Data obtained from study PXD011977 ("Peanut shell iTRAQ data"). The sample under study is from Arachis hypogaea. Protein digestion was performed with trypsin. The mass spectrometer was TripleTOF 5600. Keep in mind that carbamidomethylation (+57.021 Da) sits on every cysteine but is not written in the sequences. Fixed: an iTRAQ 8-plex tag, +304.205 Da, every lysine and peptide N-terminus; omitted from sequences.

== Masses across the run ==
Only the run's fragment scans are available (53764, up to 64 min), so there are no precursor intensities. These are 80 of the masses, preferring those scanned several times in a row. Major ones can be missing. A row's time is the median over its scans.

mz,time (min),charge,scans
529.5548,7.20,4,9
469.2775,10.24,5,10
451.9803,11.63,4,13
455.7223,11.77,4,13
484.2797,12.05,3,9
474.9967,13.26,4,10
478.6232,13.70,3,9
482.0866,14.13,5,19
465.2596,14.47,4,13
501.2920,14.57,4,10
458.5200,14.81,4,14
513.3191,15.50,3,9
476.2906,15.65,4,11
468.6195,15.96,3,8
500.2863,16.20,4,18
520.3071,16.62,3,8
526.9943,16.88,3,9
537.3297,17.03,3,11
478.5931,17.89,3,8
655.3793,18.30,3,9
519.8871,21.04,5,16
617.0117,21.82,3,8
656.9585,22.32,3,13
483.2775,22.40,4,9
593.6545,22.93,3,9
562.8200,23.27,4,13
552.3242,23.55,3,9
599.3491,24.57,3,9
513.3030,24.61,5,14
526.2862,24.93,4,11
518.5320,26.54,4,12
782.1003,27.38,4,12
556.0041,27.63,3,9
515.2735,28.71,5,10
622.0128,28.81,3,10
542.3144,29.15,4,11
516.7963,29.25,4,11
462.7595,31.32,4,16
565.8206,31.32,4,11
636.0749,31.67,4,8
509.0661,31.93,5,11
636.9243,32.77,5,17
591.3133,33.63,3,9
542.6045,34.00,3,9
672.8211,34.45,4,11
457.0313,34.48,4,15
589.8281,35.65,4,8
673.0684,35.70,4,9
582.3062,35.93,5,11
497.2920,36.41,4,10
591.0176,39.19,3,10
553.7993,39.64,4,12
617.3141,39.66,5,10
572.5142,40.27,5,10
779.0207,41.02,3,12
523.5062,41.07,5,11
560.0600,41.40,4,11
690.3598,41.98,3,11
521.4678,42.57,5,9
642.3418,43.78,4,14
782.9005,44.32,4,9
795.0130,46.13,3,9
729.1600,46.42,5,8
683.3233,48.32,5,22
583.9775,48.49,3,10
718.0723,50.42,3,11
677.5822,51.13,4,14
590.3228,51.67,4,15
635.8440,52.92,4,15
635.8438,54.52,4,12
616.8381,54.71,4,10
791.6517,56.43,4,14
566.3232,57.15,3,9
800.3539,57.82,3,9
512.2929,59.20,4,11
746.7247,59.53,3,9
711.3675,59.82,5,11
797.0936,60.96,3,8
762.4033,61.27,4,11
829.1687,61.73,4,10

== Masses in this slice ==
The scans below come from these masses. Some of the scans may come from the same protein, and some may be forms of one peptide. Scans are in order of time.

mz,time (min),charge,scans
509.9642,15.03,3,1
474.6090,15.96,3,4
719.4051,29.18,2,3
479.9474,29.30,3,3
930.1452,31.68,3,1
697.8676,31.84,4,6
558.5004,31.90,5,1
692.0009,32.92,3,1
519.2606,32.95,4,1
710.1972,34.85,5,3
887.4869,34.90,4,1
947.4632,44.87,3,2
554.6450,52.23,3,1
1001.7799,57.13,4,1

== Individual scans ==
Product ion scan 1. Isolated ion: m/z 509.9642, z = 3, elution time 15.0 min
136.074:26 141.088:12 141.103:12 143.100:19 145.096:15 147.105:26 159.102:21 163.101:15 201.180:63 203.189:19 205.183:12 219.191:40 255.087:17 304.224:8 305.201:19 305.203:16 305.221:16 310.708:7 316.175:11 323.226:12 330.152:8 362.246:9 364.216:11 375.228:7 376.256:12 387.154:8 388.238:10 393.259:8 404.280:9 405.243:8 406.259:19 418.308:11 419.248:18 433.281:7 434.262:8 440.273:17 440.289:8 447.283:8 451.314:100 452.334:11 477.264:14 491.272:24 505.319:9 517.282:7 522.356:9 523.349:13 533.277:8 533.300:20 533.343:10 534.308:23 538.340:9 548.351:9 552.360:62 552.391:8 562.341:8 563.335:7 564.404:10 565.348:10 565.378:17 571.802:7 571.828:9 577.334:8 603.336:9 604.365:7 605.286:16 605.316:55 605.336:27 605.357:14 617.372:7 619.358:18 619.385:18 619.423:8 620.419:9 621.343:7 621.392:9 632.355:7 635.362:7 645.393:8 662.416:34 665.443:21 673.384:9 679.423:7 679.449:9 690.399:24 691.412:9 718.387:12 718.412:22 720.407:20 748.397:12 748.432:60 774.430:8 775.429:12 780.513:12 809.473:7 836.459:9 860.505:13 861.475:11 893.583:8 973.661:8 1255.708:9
Peak identities: 451.314 y1 +K, 565.348 y2 +N, 662.416 y3 +P, 809.473 y4 +F, 405.243 y4^2+, 376.256 b1 +A, 491.272 b2 +D, 605.316 b3 +N, 718.412 b4 +I, 645.393 y3-17, 577.334 a3
What it could be:
1. ADNIFPNK with an M+1 precursor (prob. 98%)
Protein: Pentacotripeptide-repeat region of PRORP domain-containing protein (Ahy_B02g060225, A0A445AI57)

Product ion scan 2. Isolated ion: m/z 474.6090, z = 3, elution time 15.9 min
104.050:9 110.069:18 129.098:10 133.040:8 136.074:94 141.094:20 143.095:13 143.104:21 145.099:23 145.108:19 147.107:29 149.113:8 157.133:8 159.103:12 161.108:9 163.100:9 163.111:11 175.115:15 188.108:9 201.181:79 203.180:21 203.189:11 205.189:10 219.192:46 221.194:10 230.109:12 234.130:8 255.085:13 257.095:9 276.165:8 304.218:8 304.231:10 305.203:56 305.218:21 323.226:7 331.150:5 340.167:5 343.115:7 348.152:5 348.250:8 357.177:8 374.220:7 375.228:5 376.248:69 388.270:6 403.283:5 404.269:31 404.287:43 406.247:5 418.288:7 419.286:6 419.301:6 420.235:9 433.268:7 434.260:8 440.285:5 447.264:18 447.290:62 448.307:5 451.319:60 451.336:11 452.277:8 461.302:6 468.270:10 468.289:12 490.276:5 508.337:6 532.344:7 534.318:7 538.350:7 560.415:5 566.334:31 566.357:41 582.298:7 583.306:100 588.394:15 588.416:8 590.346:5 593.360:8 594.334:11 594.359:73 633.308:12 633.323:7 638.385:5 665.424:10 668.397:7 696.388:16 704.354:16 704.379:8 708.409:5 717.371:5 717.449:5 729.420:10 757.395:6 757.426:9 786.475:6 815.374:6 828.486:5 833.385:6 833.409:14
Peak identities: 451.319 y1 +K, 566.334 y2 +D, 665.424 y3 +V, 828.486 y4 +Y, 376.248 b1 +A, 447.290 b2 +A, 594.359 b3 +F, 757.426 b4 +Y, 348.250 a1, 419.286 a2, 566.357 a3, 136.074 imm Y
What it could be:
1. AAFYVDK (prob. 98%)
Protein: MGS-like domain-containing protein (Ahy_B10g106236, A0A444XA98)

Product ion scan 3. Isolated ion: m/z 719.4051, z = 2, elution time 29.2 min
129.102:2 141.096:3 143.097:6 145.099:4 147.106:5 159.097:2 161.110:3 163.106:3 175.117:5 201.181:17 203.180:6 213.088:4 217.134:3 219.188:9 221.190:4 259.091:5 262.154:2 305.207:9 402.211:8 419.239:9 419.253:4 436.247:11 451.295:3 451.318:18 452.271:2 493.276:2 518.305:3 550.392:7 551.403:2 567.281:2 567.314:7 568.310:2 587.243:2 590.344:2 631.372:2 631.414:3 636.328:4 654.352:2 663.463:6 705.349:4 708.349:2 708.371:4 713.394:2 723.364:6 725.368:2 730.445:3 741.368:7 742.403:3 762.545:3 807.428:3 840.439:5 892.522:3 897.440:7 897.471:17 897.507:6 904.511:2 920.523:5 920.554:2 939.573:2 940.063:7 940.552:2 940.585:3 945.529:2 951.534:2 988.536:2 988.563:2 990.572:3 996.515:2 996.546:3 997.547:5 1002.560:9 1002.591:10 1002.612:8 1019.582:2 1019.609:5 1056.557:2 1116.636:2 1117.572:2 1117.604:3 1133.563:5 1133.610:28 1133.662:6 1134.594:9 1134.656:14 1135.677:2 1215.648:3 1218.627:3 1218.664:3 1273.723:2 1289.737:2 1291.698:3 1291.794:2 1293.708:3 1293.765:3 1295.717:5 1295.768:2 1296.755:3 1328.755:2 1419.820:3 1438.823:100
Peak identities: 175.117 y1 +R, 419.239 y3 +PF, 518.305 y4 +V, 1002.560 y9, 436.247 b1 +M, 493.276 b2 +G, 708.371 b4 +SQ, 807.428 b5 +V, 920.523 b6 +L, 1019.582 b7 +V, 1116.636 b8 +P, 402.211 y3-17, 892.522 a6
What it could be:
1. MGSQVLVPFR (prob. 90%)
Protein: NAD-dependent epimerase/dehydratase domain-containing protein (Ahy_B02g058827, A0A445AFH3)

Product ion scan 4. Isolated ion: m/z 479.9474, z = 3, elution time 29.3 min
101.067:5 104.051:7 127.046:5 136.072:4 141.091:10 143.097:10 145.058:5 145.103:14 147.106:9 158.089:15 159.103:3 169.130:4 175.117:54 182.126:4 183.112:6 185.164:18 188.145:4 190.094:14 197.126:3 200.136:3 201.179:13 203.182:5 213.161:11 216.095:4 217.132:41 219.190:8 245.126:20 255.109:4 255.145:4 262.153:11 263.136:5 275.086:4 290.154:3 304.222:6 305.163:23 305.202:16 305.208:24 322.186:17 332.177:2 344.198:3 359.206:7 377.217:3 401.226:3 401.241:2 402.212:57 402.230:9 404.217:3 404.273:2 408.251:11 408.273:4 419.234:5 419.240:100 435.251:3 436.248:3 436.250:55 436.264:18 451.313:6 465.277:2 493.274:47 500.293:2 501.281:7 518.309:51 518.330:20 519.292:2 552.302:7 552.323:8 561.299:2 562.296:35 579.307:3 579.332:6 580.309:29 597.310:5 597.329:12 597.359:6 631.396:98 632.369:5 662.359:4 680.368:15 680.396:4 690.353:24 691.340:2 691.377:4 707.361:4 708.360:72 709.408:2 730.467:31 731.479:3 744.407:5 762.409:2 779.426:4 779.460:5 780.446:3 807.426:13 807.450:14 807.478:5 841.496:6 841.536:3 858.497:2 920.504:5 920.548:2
Same neutral mass as scan 3, at another charge and at about the same time. Recurring here: that scan's b1, b2, b4, b5, b6, y1, y3 and y4.
Peak identities: 175.117 y1 +R, 322.186 y2 +F, 419.240 y3 +P, 518.309 y4 +V, 631.396 y5 +L, 730.467 y6 +V, 436.250 b1 +M, 493.274 b2 +G, 580.309 b3 +S, 708.360 b4 +Q, 807.426 b5 +V, 920.504 b6 +L, 158.089 y1-17, 305.163 y2-17, 401.226 y3-18, 402.212 y3-17, 500.293 y4-18, 501.281 y4-17, 841.496 y7-17, 562.296 b3-18, 690.353 b4-18, 691.340 b4-17, 408.251 a1, 465.277 a2, 552.302 a3, 680.368 a4, 185.164 int. VL-28, 197.126 int. VP, 213.161 int. VL, 217.132 int. PF-28, 245.126 int. PF, 344.198 int. VPF, 104.051 imm M
What it could be:
1. MGSQVLVPFR (prob. 99%)
Protein: NAD-dependent epimerase/dehydratase domain-containing protein (Ahy_B02g058827, A0A445AFH3)

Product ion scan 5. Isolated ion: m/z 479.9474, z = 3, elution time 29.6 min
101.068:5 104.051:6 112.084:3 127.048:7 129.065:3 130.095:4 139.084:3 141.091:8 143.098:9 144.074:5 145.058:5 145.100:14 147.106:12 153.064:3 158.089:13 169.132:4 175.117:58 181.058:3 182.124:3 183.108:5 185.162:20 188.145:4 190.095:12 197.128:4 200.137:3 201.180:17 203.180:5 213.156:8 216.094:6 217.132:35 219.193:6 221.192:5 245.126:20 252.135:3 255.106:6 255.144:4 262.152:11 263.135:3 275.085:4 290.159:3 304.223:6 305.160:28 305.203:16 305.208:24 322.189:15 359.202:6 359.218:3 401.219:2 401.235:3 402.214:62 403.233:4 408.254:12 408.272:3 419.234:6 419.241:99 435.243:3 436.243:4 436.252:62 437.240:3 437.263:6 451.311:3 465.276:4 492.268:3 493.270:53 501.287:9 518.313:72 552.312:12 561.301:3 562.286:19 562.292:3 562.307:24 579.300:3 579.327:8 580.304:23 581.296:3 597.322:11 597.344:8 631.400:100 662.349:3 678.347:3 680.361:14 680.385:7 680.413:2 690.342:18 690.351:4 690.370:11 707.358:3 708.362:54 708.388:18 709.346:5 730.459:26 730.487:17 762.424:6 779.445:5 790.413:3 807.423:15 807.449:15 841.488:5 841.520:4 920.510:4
Same precursor as scan 4 and at about the same time. Shared peaks include that scan's b5, b6, y1, y2, y3, y4, y5 and y6.
Peak identities: 175.117 y1 +R, 322.189 y2 +F, 419.241 y3 +P, 518.313 y4 +V, 631.400 y5 +L, 730.459 y6 +V, 436.252 b1 +M, 493.270 b2 +G, 580.304 b3 +S, 708.362 b4 +Q, 807.423 b5 +V, 920.510 b6 +L, 158.089 y1-17, 305.160 y2-17, 402.214 y3-17, 501.287 y4-17, 841.488 y7-17, 562.292 b3-18, 690.351 b4-18, 790.413 b5-17, 408.254 a1, 465.276 a2, 552.312 a3, 169.132 int. VP-28, 197.128 int. VP, 217.132 int. PF-28, 245.126 int. PF, 104.051 imm M
What it could be:
1. MGSQVLVPFR (prob. 99%)
Protein: NAD-dependent epimerase/dehydratase domain-containing protein (Ahy_B02g058827, A0A445AFH3)

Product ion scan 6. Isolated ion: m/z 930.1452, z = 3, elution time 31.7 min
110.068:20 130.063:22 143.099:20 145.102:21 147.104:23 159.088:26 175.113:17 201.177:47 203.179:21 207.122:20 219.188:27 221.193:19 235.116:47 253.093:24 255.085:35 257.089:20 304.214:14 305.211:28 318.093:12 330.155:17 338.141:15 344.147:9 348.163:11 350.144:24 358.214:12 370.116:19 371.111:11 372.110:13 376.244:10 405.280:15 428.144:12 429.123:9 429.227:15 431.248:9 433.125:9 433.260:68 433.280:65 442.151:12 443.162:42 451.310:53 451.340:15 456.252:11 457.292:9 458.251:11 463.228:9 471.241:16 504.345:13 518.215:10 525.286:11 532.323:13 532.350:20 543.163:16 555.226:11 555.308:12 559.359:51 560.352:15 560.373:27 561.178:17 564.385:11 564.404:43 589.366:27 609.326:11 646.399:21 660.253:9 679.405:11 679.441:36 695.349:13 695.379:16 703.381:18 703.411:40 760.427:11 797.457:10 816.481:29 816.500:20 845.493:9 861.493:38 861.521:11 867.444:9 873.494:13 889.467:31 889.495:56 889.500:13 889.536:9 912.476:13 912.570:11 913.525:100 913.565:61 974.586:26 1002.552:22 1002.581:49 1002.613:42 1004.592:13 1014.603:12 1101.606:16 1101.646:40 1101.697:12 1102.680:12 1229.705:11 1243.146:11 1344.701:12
Peak identities: 451.310 y1 +K, 564.404 y2 +I, 679.441 y3 +D, 816.481 y4 +H, 913.525 y5 +P, 1014.603 y6 +T, 433.280 b1 +Q, 532.350 b2 +V, 589.366 b3 +G, 646.399 b4 +G, 703.411 b5 +G, 889.495 b6 +W, 1002.581 b7 +L, 1101.646 b8 +V, 1229.705 b9 +Q, 1344.701 b10 +D, 405.280 a1, 504.345 a2, 861.493 a6, 974.586 a7, 318.093 int. DSD, 344.147 int. DDL, 433.125 int. DSDD, 456.252 int. LVQD
What it could be:
1. QVGGGWLVQDSDDLTPHDIK (prob. 99%)
Protein: MGS-like domain-containing protein (Ahy_B10g106236, A0A444XA98)

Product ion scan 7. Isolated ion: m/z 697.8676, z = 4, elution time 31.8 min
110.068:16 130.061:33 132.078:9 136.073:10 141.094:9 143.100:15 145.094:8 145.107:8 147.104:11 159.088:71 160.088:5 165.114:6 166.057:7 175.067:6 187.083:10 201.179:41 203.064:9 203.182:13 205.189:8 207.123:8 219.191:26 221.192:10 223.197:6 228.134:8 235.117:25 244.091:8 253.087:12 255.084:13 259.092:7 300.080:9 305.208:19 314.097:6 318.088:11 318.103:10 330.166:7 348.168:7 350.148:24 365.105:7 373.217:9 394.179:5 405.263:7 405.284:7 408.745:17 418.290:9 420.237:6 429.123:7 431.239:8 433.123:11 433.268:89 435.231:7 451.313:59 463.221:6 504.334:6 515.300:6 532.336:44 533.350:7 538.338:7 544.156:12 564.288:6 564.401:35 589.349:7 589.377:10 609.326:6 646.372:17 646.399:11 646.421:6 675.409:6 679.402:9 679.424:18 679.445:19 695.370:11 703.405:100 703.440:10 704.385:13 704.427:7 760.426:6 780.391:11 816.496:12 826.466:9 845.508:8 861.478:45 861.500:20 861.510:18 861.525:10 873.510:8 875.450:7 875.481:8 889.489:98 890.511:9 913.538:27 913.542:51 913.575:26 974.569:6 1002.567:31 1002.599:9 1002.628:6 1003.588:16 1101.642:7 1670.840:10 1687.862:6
Same neutral mass as scan 6, in a different charge state and at about the same time. Recurring here: that scan's b5, b6, b7, b8, y1, y2, y4 and y5.
Peak identities: 451.313 y1 +K, 564.401 y2 +I, 679.424 y3 +D, 816.496 y4 +H, 408.745 y4^2+, 913.542 y5 +P, 780.391 y11^2+, 1687.862 y12 +Q, 433.268 b1 +Q, 532.336 b2 +V, 646.372 b4 +GG, 703.405 b5 +G, 889.489 b6 +W, 1002.567 b7 +L, 1101.642 b8 +V, 1670.840 y12-17, 405.284 a1, 675.409 a5, 974.569 a7, 330.166 int. DLT, 350.148 int. PHD, 110.068 imm H
What it could be:
1. QVGGGWLVQDSDDLTPHDIK (prob. 99%)
Protein: MGS-like domain-containing protein (Ahy_B10g106236, A0A444XA98)

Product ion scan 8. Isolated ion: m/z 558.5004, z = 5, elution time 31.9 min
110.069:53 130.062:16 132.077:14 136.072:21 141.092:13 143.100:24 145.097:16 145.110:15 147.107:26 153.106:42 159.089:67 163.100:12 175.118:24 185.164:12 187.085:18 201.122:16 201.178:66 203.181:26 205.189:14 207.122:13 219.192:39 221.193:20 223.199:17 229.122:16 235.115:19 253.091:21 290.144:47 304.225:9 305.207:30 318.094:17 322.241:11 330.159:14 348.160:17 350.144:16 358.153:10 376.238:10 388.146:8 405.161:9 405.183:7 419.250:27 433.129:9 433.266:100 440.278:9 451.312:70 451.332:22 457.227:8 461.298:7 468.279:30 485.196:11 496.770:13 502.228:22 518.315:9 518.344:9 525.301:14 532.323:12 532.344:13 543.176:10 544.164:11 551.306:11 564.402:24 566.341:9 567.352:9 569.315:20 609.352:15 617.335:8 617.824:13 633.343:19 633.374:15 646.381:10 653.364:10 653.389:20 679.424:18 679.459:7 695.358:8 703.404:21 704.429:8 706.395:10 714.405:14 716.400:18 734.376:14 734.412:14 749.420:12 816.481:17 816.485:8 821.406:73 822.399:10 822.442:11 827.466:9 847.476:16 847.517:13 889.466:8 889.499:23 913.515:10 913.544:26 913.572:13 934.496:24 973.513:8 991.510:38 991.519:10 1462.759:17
The same neutral mass as scan 7, at another charge and at about the same time. Recurring here: scan 7's b4, b5, b6, y1, y2, y3, y4 and y5.
Peak identities: 451.312 y1 +K, 564.402 y2 +I, 679.424 y3 +D, 816.485 y4 +H, 913.544 y5 +P, 433.266 b1 +Q, 532.344 b2 +V, 646.381 b4 +GG, 703.404 b5 +G, 889.499 b6 +W, 318.094 int. DSD, 350.144 int. PHD, 358.153 int. GGGW, 110.069 imm H, 159.089 imm W
What it could be:
1. QVGGGWLVQDSDDLTPHDIK (prob. 99%)
Protein: MGS-like domain-containing protein (Ahy_B10g106236, A0A444XA98)

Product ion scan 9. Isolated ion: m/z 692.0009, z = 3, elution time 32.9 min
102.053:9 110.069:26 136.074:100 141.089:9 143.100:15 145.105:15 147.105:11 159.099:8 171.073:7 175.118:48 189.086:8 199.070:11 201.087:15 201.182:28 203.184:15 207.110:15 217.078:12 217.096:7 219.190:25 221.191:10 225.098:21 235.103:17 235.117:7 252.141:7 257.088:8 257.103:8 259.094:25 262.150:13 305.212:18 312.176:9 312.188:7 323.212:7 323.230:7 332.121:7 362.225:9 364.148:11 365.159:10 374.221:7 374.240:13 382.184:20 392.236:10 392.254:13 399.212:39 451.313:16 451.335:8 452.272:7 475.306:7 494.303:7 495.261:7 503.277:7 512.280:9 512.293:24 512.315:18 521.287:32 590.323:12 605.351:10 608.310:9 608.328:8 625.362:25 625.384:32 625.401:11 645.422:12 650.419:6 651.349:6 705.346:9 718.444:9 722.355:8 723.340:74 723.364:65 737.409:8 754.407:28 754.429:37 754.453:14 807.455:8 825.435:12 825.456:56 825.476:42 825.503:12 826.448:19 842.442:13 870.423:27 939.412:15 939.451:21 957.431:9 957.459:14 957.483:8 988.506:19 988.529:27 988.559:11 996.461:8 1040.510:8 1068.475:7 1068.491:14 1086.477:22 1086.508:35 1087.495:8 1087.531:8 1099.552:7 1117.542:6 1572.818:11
Peak identities: 175.118 y1 +R, 312.176 y2 +H, 399.212 y3 +S, 512.293 y4 +I, 625.384 y5 +L, 754.429 y6 +E, 825.456 y7 +A, 988.529 y8 +Y, 1117.542 y9 +E, 521.287 b2 +SE, 608.328 b3 +S, 723.340 b4 +D, 870.423 b5 +F, 957.459 b6 +S, 1086.477 b7 +E, 382.184 y3-17, 495.261 y4-17, 807.455 y7-18, 1099.552 y9-18, 503.277 b2-18, 705.346 b4-18, 939.451 b6-18, 1068.475 b7-18, 201.087 int. AE, 225.098 int. SH, 364.148 int. FSE, 110.069 imm H, 136.074 imm Y, 305.212 cleaved tag
What it could be:
1. SESDFSEYAELISHR (prob. 99%)
Protein: Eukaryotic translation initiation factor 3 subunit J (Ahy_B05g074405, A0A444YYT7)

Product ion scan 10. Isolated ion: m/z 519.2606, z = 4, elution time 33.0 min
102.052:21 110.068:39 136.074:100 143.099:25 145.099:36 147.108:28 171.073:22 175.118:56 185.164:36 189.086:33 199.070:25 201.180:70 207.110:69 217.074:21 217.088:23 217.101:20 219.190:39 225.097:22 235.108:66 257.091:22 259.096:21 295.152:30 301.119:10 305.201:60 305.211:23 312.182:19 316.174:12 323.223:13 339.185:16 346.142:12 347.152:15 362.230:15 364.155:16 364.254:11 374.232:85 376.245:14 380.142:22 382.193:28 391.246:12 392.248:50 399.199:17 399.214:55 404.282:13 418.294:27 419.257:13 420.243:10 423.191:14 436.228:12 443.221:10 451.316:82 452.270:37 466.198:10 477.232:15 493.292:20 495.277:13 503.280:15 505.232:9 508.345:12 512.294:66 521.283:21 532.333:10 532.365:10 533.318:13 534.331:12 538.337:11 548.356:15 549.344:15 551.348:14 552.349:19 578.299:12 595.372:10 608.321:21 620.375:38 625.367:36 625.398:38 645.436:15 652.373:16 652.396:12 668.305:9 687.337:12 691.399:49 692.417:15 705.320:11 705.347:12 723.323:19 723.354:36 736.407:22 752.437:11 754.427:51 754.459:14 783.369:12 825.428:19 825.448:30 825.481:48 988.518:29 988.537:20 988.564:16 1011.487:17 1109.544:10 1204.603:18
Same neutral mass as scan 9, in a different charge state and at about the same time. The peaks in common include that scan's b4, y1, y2, y3, y4, y6, y7 and y8.
Peak identities: 175.118 y1 +R, 312.182 y2 +H, 399.214 y3 +S, 512.294 y4 +I, 625.367 y5 +L, 754.427 y6 +E, 825.448 y7 +A, 988.518 y8 +Y, 1204.603 y10 +SE, 392.248 b1 +S, 521.283 b2 +E, 608.321 b3 +S, 723.354 b4 +D, 295.152 y2-17, 495.277 y4-17, 736.407 y6-18, 503.280 b2-18, 705.347 b4-18, 364.254 a1, 493.292 a2, 136.074 imm Y, 305.211 cleaved tag
What it could be:
1. SESDFSEYAELISHR (prob. 99%)
Protein: Eukaryotic translation initiation factor 3 subunit J (Ahy_B05g074405, A0A444YYT7)

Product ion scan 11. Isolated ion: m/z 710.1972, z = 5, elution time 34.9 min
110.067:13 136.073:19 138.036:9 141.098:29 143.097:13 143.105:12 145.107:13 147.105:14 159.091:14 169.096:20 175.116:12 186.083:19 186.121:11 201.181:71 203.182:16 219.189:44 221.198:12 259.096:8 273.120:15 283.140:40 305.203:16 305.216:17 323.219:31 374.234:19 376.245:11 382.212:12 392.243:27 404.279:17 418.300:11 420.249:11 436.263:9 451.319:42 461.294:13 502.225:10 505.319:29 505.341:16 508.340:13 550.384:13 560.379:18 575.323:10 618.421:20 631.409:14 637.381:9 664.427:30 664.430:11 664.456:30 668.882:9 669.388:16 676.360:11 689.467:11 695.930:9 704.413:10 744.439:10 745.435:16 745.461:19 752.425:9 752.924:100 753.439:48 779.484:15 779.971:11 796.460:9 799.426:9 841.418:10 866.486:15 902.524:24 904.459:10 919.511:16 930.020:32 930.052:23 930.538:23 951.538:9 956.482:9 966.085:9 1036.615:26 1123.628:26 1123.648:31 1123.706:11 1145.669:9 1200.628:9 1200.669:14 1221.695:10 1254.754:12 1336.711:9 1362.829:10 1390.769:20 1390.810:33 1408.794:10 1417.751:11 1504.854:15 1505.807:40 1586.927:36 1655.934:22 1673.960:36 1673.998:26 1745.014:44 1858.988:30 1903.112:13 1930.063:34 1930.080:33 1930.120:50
Peak identities: 175.116 y1 +R, 664.430 y3 +GK, 866.486 y5 +SN(+0.98), 1036.615 y7 +GL, 1123.628 y8 +S, 668.882 y10^2+ +NV, 1504.854 y12 +PA, 752.924 y12^2+, 392.243 b1 +S, 505.319 b2 +L, 618.421 b3 +L, 1390.810 b10, 744.439 b11^2+ +P, 1586.927 b12 +V, 1673.960 b13 +S, 1745.014 b14 +A, 930.020 b15^2+ +N, 1930.063 b16 +A, 1390.769 y11-17, 1655.934 b13-18, 273.120 int. SAN, 283.140 int. PAN, 382.212 int. PANV, 305.216 cleaved tag
What it could be:
1. SLLATAERPFPVSANAIPANVSGLSN(+0.98)GKR (prob. 95%)
Protein: Pre-mRNA-processing factor 19 (Ahy_A02g007247, A0A445EC65)

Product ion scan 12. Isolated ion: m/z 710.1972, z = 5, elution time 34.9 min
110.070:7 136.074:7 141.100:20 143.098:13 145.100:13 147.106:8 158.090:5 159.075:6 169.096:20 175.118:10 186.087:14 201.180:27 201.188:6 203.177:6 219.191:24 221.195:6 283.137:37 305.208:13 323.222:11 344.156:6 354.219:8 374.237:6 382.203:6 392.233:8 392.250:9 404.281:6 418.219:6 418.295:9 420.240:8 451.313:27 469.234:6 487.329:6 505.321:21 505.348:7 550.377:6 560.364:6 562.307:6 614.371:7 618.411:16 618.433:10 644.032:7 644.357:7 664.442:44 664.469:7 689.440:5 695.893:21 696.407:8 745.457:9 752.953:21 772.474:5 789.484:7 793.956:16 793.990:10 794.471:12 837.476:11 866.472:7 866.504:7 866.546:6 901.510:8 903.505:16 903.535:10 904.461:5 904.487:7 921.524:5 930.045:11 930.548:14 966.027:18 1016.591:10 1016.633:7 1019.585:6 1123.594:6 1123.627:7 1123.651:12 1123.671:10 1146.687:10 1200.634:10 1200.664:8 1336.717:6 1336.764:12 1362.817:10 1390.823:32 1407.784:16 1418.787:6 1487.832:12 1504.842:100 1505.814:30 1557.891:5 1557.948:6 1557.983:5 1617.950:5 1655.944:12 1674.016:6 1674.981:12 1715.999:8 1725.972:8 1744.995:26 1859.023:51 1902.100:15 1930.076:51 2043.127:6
Same precursor as scan 11 and at about the same time. Shared peaks include scan 11's b10, b14, b16, y1, y3, y5, y8 and y12.
Peak identities: 175.118 y1 +R, 664.442 y3 +GK, 866.504 y5 +SN(+0.98), 1123.627 y8 +SGL, 1336.764 y10 +NV, 1407.784 y11 +A, 1504.842 y12 +P, 1617.950 y13 +I, 392.250 b1 +S, 505.321 b2 +L, 618.411 b3 +L, 689.440 b4 +A, 1146.687 b8, 1390.823 b10 +PF, 695.893 b10^2+, 1487.832 b11 +P, 793.956 b12^2+ +V, 837.476 b13^2+ +S, 1744.995 b14 +A, 1859.023 b15 +N, 1930.076 b16 +A, 2043.127 b17 +I, 158.090 y1-17, 1019.585 y7-17, 772.474 b5-18, 1655.944 b13-18, 921.524 b15-17^2+, 159.075 int. SA, 169.096 int. PA, 186.087 int. AN, 283.137 int. PAN, 344.156 int. SANA
What it could be:
1. SLLATAERPFPVSANAIPANVSGLSN(+0.98)GKR (prob. 99%)
Protein: Pre-mRNA-processing factor 19 (Ahy_A02g007247, A0A445EC65)

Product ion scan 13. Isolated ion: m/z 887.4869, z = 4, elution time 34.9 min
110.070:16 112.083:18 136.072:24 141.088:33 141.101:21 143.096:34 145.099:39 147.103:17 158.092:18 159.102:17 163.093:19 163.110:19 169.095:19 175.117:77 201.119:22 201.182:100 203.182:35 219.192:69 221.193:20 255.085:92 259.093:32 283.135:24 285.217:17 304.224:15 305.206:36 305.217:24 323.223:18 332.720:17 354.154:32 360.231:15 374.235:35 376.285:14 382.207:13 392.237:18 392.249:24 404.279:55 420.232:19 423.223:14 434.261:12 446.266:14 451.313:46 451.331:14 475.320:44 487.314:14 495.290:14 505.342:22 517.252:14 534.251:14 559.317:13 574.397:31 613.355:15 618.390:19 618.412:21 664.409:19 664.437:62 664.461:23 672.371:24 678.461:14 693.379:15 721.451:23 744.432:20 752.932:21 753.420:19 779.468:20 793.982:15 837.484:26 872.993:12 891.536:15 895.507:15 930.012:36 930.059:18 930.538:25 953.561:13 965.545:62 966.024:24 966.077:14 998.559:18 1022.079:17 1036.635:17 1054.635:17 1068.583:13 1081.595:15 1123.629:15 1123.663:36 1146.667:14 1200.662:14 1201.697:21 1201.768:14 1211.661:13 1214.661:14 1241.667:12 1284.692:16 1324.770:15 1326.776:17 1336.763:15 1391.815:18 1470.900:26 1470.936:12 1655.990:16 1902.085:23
The same neutral mass as scan 11, at another charge and at about the same time. Shared peaks include that scan's b1, b3, b11^2+, b15^2+, y1, y3, y8 and y12^2+.
Peak identities: 175.117 y1 +R, 664.437 y3 +GK, 332.720 y3^2+, 779.468 y4 +N(+0.98), 1123.629 y8, 1336.763 y10 +NV, 752.932 y12^2+ +PA, 392.249 b1 +S, 618.412 b3 +LL, 1146.667 b8, 744.432 b11^2+ +PFP, 837.484 b13^2+ +VS, 872.993 b14^2+ +A, 930.012 b15^2+ +N, 965.545 b16^2+ +A, 1022.079 b17^2+ +I, 1284.692 b23^2+, 158.092 y1-17, 487.314 b2-18, 613.355 b9-18^2+, 382.207 int. PANV
What it could be:
1. SLLATAERPFPVSANAIPANVSGLSN(+0.98)GKR (prob. 99%)
Protein: Pre-mRNA-processing factor 19 (Ahy_A02g007247, A0A445EC65)

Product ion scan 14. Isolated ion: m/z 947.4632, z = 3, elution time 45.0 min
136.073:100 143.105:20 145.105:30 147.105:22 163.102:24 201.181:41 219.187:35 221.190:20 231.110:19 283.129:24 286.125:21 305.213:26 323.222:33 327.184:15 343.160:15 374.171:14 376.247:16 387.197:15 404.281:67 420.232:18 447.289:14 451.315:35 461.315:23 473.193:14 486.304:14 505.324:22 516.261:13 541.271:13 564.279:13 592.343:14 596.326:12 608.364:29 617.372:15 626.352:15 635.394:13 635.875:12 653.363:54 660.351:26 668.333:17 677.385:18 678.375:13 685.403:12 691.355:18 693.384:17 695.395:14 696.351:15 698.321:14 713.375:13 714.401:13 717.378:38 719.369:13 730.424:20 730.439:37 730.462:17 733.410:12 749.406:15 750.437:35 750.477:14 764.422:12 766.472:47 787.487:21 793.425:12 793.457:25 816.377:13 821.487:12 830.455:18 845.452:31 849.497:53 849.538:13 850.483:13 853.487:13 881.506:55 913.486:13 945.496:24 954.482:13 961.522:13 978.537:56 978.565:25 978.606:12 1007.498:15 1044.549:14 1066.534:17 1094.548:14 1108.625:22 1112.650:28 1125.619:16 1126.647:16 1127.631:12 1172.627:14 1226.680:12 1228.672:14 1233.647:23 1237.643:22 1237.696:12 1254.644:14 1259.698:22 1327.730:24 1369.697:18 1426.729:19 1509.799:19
Peak identities: 660.351 y6, 717.378 y7 +G, 830.455 y8 +I, 945.496 y9 +D, 1172.627 y11 +NI, 404.281 b1 +V, 505.324 b2 +T, 750.437 b5 +STG, 849.497 b6 +V, 978.537 b7 +E, 1125.619 b8 +F, 1254.644 b9 +E, 1369.697 b10 +D, 1426.729 b11 +G, 305.213 cleaved tag
What it could be:
1. VTSTGVEFEDGIENIDIGGPAM(+15.99)IR (prob. 99%)
Protein: MGS-like domain-containing protein (Ahy_B10g106236, A0A444XA98)

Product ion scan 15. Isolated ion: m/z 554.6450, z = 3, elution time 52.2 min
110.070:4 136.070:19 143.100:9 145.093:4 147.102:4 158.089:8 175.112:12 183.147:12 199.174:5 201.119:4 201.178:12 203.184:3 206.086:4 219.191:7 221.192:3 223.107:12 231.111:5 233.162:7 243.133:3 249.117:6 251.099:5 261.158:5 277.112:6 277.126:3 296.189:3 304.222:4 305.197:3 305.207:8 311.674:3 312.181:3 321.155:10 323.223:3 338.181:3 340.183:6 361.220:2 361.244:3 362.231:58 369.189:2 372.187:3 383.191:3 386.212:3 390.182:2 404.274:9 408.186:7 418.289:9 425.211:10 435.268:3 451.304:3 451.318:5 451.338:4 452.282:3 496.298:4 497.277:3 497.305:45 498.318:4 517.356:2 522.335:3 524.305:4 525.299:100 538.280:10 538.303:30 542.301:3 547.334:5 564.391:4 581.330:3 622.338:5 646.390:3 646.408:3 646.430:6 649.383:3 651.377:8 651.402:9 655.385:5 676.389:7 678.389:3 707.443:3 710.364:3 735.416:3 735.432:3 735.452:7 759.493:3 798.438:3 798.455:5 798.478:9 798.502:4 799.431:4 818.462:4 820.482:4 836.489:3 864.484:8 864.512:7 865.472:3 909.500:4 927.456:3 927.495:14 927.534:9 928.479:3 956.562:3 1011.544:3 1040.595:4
Peak identities: 338.181 y2 +YR, 425.211 y3 +S, 538.303 y4 +I, 651.377 y5 +L, 798.455 y6 +F, 927.495 y7 +E, 1040.595 y8 +I, 362.231 b1 +G, 525.299 b2 +Y, 622.338 b3 +P, 735.432 b4 +I, 864.484 b5 +E, 1011.544 b6 +F, 321.155 y2-17, 408.186 y3-17, 909.500 y7-18, 497.305 a2, 707.443 a4, 243.133 int. IE, 261.158 int. FL
What it could be:
1. GYPIEFLISYR (prob. 99%)
Protein: NAD-dependent epimerase/dehydratase domain-containing protein (Ahy_B02g058827, A0A445AFH3)

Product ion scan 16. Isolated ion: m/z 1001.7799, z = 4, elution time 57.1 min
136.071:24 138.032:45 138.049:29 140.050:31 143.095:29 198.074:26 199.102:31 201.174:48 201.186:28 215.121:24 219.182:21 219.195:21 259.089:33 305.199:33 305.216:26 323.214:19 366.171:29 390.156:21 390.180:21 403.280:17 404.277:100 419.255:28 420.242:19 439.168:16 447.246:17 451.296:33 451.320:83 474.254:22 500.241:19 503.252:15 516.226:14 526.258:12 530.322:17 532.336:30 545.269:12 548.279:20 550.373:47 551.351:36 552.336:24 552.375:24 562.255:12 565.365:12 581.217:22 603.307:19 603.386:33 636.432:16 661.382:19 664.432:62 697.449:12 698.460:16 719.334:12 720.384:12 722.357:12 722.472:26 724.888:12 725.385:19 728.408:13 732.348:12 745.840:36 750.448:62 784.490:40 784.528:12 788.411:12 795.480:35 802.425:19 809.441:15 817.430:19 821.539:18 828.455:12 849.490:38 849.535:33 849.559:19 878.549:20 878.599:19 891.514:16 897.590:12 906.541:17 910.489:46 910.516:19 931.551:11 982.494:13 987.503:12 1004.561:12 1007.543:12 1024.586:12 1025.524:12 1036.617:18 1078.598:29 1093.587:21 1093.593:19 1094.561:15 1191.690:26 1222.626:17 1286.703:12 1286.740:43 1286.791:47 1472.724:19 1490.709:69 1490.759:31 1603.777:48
Peak identities: 451.320 y1 +K, 552.375 y2 +T, 722.472 y4 +AV, 821.539 y5 +V, 878.549 y6 +G, 1036.617 y8 +SA, 419.255 b1 +N, 532.336 b2 +L, 603.386 b3 +A, 750.448 b4 +F, 906.541 b6 +VG
What it could be:
1. NLAFVGNGLQELGYTIVSTGGTASALESAGVAVTK (prob. 90%)
Protein: MGS-like domain-containing protein (Ahy_B10g106236, A0A444XA98)

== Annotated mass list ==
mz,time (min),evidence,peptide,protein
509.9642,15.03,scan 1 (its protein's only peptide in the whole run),ADNIFPNK with an M+1 precursor,Pentacotripeptide-repeat region of PRORP domain-containing protein (A0A445AI57) (rests on one peptide)
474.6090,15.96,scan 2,AAFYVDK,MGS-like domain-containing protein (A0A444XA98)
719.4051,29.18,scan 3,MGSQVLVPFR,NAD-dependent epimerase/dehydratase domain-containing protein (A0A445AFH3)
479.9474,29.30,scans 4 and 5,MGSQVLVPFR,NAD-dependent epimerase/dehydratase domain-containing protein (A0A445AFH3)
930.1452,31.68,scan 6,QVGGGWLVQDSDDLTPHDIK,MGS-like domain-containing protein (A0A444XA98)
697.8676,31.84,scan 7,QVGGGWLVQDSDDLTPHDIK,MGS-like domain-containing protein (A0A444XA98)
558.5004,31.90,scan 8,QVGGGWLVQDSDDLTPHDIK,MGS-like domain-containing protein (A0A444XA98)
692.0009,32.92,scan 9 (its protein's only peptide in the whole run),SESDFSEYAELISHR,Eukaryotic translation initiation factor 3 subunit J (A0A444YYT7) (rests on one peptide)
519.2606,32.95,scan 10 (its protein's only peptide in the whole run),SESDFSEYAELISHR,Eukaryotic translation initiation factor 3 subunit J (A0A444YYT7) (rests on one peptide)
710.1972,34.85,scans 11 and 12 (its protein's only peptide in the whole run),SLLATAERPFPVSANAIPANVSGLSN(+0.98)GKR,Pre-mRNA-processing factor 19 (A0A445EC65) (rests on one peptide)
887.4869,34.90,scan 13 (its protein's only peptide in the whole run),SLLATAERPFPVSANAIPANVSGLSN(+0.98)GKR,Pre-mRNA-processing factor 19 (A0A445EC65) (rests on one peptide)
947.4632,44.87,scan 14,VTSTGVEFEDGIENIDIGGPAM(+15.99)IR,MGS-like domain-containing protein (A0A444XA98)
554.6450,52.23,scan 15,GYPIEFLISYR,NAD-dependent epimerase/dehydratase domain-containing protein (A0A445AFH3)
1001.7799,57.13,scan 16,NLAFVGNGLQELGYTIVSTGGTASALESAGVAVTK,MGS-like domain-containing protein (A0A444XA98)

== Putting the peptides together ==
- Scans 2, 6, 7, 8, 14 and 16: 4 peptides of MGS-like domain-containing protein (Ahy_B10g106236, A0A444XA98). These scans cover residues 94-128, 189-212, 302-308 and 458-477 of its 605 residues.
- Scans 3, 4, 5 and 15: 2 peptides of NAD-dependent epimerase/dehydratase domain-containing protein (Ahy_B02g058827, A0A445AFH3). These scans cover residues 86-95 and 367-377 of its 397 residues.